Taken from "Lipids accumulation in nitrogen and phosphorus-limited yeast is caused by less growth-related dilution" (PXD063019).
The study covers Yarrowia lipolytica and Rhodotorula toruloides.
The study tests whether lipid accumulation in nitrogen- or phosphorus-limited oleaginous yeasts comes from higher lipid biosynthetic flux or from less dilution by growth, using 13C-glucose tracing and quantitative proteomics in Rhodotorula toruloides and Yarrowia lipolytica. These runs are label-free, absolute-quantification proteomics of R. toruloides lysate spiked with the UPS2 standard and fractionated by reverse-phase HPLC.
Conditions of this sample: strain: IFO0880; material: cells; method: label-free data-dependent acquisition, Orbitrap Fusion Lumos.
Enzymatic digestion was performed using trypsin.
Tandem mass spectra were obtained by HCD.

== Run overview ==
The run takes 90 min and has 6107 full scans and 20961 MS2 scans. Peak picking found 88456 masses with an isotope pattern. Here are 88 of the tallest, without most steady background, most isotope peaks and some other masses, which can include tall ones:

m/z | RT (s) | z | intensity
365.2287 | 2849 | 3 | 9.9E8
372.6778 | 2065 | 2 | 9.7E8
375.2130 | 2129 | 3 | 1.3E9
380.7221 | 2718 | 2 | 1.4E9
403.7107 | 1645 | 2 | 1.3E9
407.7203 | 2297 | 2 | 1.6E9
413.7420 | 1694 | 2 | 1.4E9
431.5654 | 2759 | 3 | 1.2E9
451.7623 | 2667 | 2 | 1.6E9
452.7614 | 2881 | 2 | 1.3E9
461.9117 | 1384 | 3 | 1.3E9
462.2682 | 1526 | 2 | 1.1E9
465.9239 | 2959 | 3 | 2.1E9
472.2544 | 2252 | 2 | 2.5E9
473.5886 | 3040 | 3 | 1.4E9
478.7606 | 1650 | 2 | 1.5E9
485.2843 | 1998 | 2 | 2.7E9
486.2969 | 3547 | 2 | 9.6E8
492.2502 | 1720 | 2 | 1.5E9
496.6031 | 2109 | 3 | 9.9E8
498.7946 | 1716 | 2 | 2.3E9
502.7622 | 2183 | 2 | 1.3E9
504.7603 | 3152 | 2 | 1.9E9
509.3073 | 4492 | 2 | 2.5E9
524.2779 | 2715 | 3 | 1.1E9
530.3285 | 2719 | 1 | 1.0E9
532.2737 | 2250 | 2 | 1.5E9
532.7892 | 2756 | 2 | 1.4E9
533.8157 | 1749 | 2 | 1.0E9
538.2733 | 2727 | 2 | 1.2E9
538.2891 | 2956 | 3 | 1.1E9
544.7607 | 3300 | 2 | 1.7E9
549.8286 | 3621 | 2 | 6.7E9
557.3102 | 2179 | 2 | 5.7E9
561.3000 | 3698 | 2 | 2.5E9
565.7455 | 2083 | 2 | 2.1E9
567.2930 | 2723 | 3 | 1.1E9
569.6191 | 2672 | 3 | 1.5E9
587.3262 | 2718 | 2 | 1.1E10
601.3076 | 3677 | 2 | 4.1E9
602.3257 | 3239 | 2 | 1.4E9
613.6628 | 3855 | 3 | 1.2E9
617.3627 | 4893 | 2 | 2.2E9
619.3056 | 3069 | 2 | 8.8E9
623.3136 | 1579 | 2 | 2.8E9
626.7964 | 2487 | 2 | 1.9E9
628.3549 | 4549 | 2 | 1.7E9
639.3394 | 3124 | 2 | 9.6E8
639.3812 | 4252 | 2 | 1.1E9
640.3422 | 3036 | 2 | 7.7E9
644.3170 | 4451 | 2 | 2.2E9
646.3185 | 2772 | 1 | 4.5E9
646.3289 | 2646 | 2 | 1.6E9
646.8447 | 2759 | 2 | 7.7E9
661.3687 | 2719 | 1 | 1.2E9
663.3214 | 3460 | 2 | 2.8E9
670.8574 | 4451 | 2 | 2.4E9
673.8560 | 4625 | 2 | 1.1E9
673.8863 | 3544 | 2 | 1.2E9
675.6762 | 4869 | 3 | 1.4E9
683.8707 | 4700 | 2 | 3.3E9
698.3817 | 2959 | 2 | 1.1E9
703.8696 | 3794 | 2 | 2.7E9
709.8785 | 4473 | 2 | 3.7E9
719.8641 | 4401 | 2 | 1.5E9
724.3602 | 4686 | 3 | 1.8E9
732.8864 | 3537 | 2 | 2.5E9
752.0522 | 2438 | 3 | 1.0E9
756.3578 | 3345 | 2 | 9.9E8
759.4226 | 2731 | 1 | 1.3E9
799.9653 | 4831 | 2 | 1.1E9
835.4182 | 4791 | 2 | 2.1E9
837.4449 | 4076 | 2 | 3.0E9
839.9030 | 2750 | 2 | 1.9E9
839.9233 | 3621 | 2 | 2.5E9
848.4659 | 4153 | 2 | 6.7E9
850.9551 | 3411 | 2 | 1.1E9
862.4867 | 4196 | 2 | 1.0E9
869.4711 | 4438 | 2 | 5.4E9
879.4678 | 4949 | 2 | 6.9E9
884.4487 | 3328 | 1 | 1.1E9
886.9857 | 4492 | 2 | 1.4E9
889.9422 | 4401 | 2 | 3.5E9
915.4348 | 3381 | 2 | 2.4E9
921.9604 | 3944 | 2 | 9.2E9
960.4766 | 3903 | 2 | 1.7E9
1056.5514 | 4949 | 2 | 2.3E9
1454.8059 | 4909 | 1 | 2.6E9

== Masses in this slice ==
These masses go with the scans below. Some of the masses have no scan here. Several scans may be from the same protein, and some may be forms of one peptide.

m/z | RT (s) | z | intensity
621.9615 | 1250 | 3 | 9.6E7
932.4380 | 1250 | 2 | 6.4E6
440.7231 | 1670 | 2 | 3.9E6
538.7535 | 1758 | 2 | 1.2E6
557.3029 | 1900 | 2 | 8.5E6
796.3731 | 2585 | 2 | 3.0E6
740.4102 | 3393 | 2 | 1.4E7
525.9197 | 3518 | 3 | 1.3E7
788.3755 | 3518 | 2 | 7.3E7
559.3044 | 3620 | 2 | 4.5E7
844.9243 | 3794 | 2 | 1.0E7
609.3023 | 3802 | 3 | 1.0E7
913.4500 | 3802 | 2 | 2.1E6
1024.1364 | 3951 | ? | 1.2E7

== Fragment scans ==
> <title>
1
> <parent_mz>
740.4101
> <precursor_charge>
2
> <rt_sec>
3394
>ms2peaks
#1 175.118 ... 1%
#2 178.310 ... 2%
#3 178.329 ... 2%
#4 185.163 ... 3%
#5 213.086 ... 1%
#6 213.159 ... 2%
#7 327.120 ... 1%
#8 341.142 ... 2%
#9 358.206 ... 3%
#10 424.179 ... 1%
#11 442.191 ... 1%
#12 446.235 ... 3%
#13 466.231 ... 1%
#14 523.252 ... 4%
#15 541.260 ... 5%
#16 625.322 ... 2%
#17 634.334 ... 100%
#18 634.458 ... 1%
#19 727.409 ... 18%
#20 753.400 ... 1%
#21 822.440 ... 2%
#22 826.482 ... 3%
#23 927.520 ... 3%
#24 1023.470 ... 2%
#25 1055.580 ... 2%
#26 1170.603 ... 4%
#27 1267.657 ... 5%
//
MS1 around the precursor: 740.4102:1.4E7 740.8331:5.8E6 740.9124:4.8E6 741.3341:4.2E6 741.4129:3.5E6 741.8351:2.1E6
Likeliest peptide: LVPDGATVPALPSSR
Match confidence: very strong, 99%
Protein: Galactokinase (AAT19DRAFT_13990, A0A2T0AAD8)
Identified fragments: 175.118 y1, 185.163 a2, 213.086 internal-PD, 213.159 b2, 341.142 internal-PDGA, 442.191 internal-PDGAT, 446.235 y4, 541.260 internal-PDGATV, 625.322 y13-H2O++, 634.334 y13++, 727.409 y7, 753.400 b8, 826.482 y8, 927.520 y9, 1055.580 y11, 1170.603 y12, 1267.657 y13

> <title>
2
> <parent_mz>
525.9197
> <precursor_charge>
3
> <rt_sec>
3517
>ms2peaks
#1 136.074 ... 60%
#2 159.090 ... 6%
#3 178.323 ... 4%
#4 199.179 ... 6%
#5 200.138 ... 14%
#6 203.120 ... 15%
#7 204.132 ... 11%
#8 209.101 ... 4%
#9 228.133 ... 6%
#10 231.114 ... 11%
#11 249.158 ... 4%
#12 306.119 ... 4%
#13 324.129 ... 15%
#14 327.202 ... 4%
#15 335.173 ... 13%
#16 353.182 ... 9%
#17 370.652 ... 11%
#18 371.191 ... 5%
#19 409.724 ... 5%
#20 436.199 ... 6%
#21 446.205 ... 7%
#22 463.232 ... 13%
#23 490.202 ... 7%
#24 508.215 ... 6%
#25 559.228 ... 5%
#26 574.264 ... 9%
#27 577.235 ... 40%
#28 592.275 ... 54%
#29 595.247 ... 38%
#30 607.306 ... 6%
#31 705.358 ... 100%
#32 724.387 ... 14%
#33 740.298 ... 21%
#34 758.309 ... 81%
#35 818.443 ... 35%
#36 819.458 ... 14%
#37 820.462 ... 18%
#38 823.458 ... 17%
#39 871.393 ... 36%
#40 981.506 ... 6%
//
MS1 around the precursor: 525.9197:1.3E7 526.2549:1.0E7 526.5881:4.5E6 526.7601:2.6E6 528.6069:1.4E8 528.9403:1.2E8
Likeliest peptide: HADPSSYLLEQMGK
Match confidence: very strong, 99%
Protein: Galactokinase (AAT19DRAFT_13990, A0A2T0AAD8)
Identified fragments: 136.074 imm(Y), 204.132 y2, 209.101 b2, 306.119 b3-H2O, 324.129 b3, 335.173 y3, 353.182 y6++, 370.652 b7-H2O++, 371.191 internal-LEQ, 409.724 y7++, 436.199 b8++, 446.205 y4-NH3, 463.232 y4, 490.202 b5-H2O, 508.215 b5, 574.264 y5-H2O, 577.235 b6-H2O, 592.275 y5, 595.247 b6, 705.358 y6, 740.298 b7-H2O, 758.309 b7, 818.443 y7, 871.393 b8, 981.506 y8

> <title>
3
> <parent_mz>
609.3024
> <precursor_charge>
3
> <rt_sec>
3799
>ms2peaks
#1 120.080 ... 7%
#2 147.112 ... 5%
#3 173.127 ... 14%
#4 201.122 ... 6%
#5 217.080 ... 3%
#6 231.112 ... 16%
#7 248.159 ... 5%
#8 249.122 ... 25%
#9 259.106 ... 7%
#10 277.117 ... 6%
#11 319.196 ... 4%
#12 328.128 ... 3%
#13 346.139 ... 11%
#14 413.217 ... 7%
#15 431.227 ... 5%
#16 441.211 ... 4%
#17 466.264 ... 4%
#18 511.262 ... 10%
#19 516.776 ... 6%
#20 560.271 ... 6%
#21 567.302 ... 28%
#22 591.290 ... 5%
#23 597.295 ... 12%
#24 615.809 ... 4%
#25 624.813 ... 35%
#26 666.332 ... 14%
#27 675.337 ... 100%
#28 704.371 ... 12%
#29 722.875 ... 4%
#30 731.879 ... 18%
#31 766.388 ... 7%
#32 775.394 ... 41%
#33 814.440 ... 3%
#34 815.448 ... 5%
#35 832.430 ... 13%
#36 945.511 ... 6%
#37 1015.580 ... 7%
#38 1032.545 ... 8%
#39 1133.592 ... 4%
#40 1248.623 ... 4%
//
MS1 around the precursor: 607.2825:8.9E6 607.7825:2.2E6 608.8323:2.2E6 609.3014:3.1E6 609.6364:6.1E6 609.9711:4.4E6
Likeliest peptide: EFSLTDTSIQHTFATK
Match confidence: very strong, 99%
Protein: Phosphatidic acid phosphatase type 2/haloperoxidase domain-containing protein (FGENESH: predicted gene_3.297, A0A0K3CBR4)
Identified fragments: 120.080 imm(F), 147.112 y1, 173.127 internal-SL-CO, 201.122 internal-SL, 217.080 internal-TD, 248.159 y2, 249.122 a2, 259.106 b2-H2O, 277.117 b2, 319.196 y3, 346.139 b3-H2O, 466.264 y4, 516.776 y9++, 560.271 b5-H2O, 567.302 y10++, 615.809 y11-H2O++, 624.813 y11++, 666.332 y12-H2O++, 675.337 y12++, 704.371 y6, 722.875 y13-H2O++, 731.879 y13++, 766.388 y14-H2O++, 775.394 y14++, 832.430 y7, 945.511 y8, 1032.545 y9, 1133.592 y10, 1248.623 y11

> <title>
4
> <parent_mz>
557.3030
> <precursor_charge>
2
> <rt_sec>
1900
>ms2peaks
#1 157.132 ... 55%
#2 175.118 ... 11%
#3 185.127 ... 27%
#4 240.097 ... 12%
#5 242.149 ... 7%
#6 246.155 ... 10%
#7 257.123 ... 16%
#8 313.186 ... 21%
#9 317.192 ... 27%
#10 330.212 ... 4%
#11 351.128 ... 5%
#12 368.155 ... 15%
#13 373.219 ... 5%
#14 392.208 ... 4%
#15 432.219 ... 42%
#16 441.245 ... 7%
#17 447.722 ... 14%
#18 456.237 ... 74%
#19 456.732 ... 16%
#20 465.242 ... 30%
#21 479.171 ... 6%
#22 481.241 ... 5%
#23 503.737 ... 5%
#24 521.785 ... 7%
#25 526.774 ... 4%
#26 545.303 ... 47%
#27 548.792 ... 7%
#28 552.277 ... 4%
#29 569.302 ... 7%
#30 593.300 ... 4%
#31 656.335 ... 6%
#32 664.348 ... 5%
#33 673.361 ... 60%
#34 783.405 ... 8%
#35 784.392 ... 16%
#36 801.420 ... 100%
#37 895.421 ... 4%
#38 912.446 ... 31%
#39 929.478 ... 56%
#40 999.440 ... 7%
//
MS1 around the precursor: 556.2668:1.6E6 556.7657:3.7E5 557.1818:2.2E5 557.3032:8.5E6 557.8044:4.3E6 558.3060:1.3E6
Likeliest peptide: ALQQQLDAAR
Match confidence: very strong, 99%
Protein: Cell wall surface anchor family protein (FGENESH: predicted gene_14.66, A0A0K3CQ97)
Identified fragments: 157.132 a2, 175.118 y1, 185.127 b2, 242.149 internal-LQ, 246.155 y2, 257.123 internal-QQ, 313.186 b3, 317.192 y3, 392.208 y7-H2O++, 432.219 y4, 441.245 b4, 456.237 y8-H2O++, 456.732 y8-NH3++, 465.242 y8++, 521.785 y9++, 545.303 y5, 548.792 precursor-NH3++, 552.277 b5-NH3, 569.302 b5, 656.335 y6-NH3, 673.361 y6, 783.405 y7-H2O, 784.392 y7-NH3, 801.420 y7, 912.446 y8-NH3, 929.478 y8

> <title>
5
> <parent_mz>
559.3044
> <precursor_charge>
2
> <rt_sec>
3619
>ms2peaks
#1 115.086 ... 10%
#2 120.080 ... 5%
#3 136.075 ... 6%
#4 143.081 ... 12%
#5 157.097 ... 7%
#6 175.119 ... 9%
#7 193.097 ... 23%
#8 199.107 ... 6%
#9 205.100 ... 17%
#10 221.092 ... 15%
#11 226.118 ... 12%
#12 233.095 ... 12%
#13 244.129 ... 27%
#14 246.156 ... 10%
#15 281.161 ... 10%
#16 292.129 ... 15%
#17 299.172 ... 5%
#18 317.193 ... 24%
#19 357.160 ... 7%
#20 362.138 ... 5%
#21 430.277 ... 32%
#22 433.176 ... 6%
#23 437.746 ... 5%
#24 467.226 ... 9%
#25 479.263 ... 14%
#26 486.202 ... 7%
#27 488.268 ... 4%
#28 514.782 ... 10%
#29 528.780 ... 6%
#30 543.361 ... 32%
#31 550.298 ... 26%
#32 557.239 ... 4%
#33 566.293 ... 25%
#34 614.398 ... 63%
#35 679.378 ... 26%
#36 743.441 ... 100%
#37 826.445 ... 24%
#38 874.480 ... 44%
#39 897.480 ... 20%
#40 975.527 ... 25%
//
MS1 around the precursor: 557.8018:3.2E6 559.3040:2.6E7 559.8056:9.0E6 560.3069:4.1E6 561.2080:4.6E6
Likeliest peptide: AATMEALLAAR
Match confidence: very strong, 99%
Protein: Cell wall surface anchor family protein (FGENESH: predicted gene_14.66, A0A0K3CQ97)
Identified fragments: 115.086 a2, 143.081 b2, 175.119 y1, 205.100 internal-TM-CO, 226.118 b3-H2O, 233.095 internal-TM, 244.129 b3, 246.156 y2, 317.193 y3, 357.160 b4-H2O, 362.138 internal-TME, 430.277 y4, 433.176 internal-ATME, 437.746 y8++, 479.263 y9-H2O++, 486.202 b5-H2O, 488.268 y9++, 514.782 y10-H2O++, 543.361 y5, 550.298 precursor-H2O++, 557.239 b6-H2O, 614.398 y6, 743.441 y7, 874.480 y8, 975.527 y9
Probable co-eluting peptide: GYAFIVYER (2+), giving 221.092 b2, 292.129 b3, 467.226 y3, 566.293 y4, 679.378 y5, 826.445 y6, 897.480 y7

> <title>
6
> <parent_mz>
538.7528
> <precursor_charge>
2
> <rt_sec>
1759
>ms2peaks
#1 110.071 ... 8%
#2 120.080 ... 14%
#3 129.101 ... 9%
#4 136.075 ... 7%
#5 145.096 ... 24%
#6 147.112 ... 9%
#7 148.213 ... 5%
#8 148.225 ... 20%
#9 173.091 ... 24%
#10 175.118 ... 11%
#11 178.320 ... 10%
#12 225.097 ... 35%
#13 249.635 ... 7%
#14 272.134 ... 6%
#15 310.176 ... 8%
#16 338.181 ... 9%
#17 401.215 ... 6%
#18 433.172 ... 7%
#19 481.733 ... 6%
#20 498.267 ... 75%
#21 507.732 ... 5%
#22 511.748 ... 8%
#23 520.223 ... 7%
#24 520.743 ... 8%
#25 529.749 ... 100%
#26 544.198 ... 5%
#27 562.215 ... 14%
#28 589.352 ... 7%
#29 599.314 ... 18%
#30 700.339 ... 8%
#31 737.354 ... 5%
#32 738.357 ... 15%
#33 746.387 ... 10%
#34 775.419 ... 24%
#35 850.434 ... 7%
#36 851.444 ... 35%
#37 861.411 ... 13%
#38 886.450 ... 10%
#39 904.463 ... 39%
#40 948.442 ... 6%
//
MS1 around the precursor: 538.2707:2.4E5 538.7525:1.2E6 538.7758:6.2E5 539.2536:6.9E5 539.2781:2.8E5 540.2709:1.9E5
Likeliest peptide: QSDFTPPER
Match confidence: very strong, 99%
Protein: Galactokinase (AAT19DRAFT_13990, A0A2T0AAD8)
Identified fragments: 120.080 imm(F), 175.118 y1, 249.635 y4++, 401.215 y3, 498.267 y4, 529.749 precursor-H2O++, 562.215 b5-NH3, 599.314 y5, 746.387 y6, 861.411 y7, 948.442 y8

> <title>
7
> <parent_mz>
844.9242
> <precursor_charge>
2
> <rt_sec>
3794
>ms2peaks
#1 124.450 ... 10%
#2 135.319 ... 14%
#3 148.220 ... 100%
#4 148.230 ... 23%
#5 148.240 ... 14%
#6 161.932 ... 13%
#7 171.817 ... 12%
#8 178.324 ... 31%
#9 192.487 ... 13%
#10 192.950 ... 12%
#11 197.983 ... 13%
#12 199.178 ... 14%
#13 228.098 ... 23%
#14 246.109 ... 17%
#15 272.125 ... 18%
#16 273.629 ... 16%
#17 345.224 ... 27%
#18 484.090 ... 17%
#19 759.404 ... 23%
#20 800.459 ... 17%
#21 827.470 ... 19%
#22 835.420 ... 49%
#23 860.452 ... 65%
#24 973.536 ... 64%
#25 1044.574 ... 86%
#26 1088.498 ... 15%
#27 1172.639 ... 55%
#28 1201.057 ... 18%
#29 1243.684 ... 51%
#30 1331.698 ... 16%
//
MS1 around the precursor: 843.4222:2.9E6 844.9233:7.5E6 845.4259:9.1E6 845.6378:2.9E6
Likeliest peptide: SSAAEAQALTAEVDGLR
Match confidence: very strong, 99%
Protein: Cell wall surface anchor family protein (FGENESH: predicted gene_14.66, A0A0K3CQ97)
Identified fragments: 228.098 b3-H2O, 246.109 b3, 272.125 internal-AAE, 345.224 y3, 759.404 y7, 860.452 y8, 973.536 y9, 1044.574 y10, 1172.639 y11, 1243.684 y12

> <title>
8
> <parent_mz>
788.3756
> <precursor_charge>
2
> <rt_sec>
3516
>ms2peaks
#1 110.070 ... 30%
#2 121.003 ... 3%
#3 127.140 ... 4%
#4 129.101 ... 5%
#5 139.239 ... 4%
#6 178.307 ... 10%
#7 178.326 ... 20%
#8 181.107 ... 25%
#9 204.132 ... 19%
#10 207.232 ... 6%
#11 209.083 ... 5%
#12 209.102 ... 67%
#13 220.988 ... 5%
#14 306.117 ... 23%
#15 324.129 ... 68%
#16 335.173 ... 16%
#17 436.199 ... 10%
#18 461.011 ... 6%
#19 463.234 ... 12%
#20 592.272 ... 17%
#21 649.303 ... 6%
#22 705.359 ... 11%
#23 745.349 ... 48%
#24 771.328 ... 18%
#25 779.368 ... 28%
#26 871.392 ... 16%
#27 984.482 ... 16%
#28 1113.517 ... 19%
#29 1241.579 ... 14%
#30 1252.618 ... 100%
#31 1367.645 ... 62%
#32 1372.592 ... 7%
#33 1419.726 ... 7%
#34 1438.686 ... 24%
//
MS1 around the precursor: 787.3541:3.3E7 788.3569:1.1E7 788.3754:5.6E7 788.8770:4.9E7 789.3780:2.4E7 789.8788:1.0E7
Same neutral mass as scan 2, at another charge and at about the same time. Recurring here: that scan's b3, b8, b8++, y2, y3, y4, y5 and y6.
Likeliest peptide: HADPSSYLLEQMGK
Match confidence: very strong, 99%
Protein: Galactokinase (AAT19DRAFT_13990, A0A2T0AAD8)
Identified fragments: 110.070 imm(H), 129.101 y1-H2O, 181.107 a2, 204.132 y2, 209.102 b2, 306.117 b3-H2O, 324.129 b3, 335.173 y3, 436.199 b8++, 463.234 y4, 592.272 y5, 705.359 y6, 779.368 precursor-H2O++, 871.392 b8, 984.482 b9, 1113.517 b10, 1241.579 b11, 1252.618 y11, 1367.645 y12, 1438.686 y13

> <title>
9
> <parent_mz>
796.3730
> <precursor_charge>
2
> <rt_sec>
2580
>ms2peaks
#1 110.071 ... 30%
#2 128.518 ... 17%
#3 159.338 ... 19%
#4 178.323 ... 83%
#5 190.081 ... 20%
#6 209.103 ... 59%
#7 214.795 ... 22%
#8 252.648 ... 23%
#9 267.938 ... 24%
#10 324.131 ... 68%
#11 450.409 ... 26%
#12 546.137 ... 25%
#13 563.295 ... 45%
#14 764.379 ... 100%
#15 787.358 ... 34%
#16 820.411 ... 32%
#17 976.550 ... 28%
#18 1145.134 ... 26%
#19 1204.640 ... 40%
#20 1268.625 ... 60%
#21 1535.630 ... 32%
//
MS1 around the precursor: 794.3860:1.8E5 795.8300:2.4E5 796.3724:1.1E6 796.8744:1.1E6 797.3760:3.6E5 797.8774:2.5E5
Against scan 8, this peptide measures about 15.99 Da heavier. Recurring here: that scan's b2 and b3. Moved by the same mass: scan 8's y11 to 1268.625.
Likeliest peptide: HADPSSYLLEQM(+15.99)GK
Match confidence: weak, 60%
Alternatives: none of these, weak, 40%
Protein: Galactokinase (AAT19DRAFT_13990, A0A2T0AAD8), if the peptide is right
Identified fragments: 110.071 imm(H), 209.103 b2, 324.131 b3, 764.379 precursor-CH4SO++, 787.358 precursor-H2O++, 1268.625 y11

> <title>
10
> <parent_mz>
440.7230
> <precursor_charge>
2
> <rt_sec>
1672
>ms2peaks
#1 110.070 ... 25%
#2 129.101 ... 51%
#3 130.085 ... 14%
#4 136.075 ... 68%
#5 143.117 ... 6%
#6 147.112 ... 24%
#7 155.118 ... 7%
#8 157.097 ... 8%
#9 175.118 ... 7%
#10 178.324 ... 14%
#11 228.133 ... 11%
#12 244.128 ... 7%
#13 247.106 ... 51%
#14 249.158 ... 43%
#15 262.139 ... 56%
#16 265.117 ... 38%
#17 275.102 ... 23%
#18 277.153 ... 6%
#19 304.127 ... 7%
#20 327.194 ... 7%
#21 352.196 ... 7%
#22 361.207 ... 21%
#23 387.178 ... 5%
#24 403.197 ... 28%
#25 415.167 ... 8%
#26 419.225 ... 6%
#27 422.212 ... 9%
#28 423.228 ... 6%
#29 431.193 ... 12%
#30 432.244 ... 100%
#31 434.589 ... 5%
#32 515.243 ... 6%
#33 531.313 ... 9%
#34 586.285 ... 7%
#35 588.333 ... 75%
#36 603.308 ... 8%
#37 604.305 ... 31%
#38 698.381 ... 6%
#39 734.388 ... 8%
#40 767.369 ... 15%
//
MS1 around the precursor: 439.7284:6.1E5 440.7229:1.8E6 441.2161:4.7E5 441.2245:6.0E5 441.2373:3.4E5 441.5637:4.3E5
Likeliest peptide: EYGVAVDK
Match confidence: very strong, 98%
Protein: Galactokinase (AAT19DRAFT_13990, A0A2T0AAD8)
Identified fragments: 129.101 y1-H2O, 130.085 y1-NH3, 136.075 imm(Y), 147.112 y1, 157.097 internal-GV, 228.133 internal-GVA, 244.128 y2-H2O, 262.139 y2, 265.117 a2, 275.102 b2-H2O, 361.207 y3, 431.193 b4-H2O, 432.244 y4, 531.313 y5, 588.333 y6

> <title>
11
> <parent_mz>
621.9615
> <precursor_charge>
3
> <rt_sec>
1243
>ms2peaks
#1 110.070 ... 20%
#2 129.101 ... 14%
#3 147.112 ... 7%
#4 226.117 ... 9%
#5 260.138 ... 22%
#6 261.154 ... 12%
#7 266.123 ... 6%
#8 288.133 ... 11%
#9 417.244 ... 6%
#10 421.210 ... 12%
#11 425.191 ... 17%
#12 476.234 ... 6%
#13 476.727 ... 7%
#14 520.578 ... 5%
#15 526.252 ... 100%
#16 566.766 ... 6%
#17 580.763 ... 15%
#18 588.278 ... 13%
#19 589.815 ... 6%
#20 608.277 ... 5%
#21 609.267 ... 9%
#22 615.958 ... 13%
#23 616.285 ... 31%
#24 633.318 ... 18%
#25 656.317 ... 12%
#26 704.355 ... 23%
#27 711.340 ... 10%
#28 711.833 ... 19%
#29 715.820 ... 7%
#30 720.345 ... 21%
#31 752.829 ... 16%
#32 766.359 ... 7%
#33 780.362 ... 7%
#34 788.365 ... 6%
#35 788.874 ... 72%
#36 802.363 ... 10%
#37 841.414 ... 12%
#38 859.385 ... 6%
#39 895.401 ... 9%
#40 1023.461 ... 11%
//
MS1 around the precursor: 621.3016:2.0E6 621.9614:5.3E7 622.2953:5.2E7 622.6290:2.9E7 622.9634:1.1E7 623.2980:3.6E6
Likeliest peptide: TWHQNVEQHASEGVNK
Match confidence: very strong, 99%
Protein: Ras-related protein Rab-8A (Rt10032_c11g4598, A0A511KJM0)
Identified fragments: 110.070 imm(H), 129.101 y1-H2O, 147.112 y1, 260.138 a2, 261.154 y2, 266.123 internal-HQ, 288.133 b2, 417.244 y4, 421.210 y8++, 425.191 b3, 476.234 y9-H2O++, 476.727 y9-NH3++, 526.252 y14+++, 580.763 b9++, 588.278 y15+++, 615.958 precursor-H2O+++, 616.285 b10++, 633.318 y6, 656.317 y12++, 704.355 y7, 711.340 y13-H2O++, 711.833 y13-NH3++, 720.345 y13++, 752.829 b13++, 766.359 b6, 780.362 y14-NH3++, 788.874 y14++, 802.363 b14++, 841.414 y8, 859.385 b15++, 895.401 b7, 1023.461 b8

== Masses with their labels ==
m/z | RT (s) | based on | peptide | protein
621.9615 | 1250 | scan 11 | TWHQNVEQHASEGVNK | Ras-related protein Rab-8A (A0A511KJM0)
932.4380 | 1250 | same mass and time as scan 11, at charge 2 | TWHQNVEQHASEGVNK | Ras-related protein Rab-8A (A0A511KJM0)
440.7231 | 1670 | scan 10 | EYGVAVDK | Galactokinase (A0A2T0AAD8)
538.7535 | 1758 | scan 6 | QSDFTPPER | Galactokinase (A0A2T0AAD8)
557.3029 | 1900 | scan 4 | ALQQQLDAAR | Cell wall surface anchor family protein (A0A0K3CQ97)
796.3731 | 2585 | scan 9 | HADPSSYLLEQM(+15.99)GK (uncertain) | Galactokinase (A0A2T0AAD8), if the peptide is right
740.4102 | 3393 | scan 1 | LVPDGATVPALPSSR | Galactokinase (A0A2T0AAD8)
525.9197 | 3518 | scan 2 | HADPSSYLLEQMGK | Galactokinase (A0A2T0AAD8)
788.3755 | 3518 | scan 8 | HADPSSYLLEQMGK | Galactokinase (A0A2T0AAD8)
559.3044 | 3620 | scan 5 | AATMEALLAAR | Cell wall surface anchor family protein (A0A0K3CQ97)
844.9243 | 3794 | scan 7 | SSAAEAQALTAEVDGLR | Cell wall surface anchor family protein (A0A0K3CQ97)
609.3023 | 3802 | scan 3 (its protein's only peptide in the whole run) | EFSLTDTSIQHTFATK | Phosphatidic acid phosphatase type 2/haloperoxidase domain-containing protein (A0A0K3CBR4) (rests on one peptide)
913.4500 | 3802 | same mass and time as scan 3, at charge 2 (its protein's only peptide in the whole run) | EFSLTDTSIQHTFATK | Phosphatidic acid phosphatase type 2/haloperoxidase domain-containing protein (A0A0K3CBR4) (rests on one peptide)
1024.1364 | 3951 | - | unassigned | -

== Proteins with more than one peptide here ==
- Scans 1, 2, 6, 8 and 10: 4 peptides of Galactokinase (AAT19DRAFT_13990, A0A2T0AAD8). These scans cover residues 73-80, 192-200, 382-396 and 536-549 of its 648 residues. Scan 9 may belong here too.
- Scans 4, 5 and 7: 3 peptides of Cell wall surface anchor family protein (FGENESH: predicted gene_14.66, A0A0K3CQ97). These scans cover residues 1388-1397, 1481-1491 and 1703-1719 of its 1981 residues.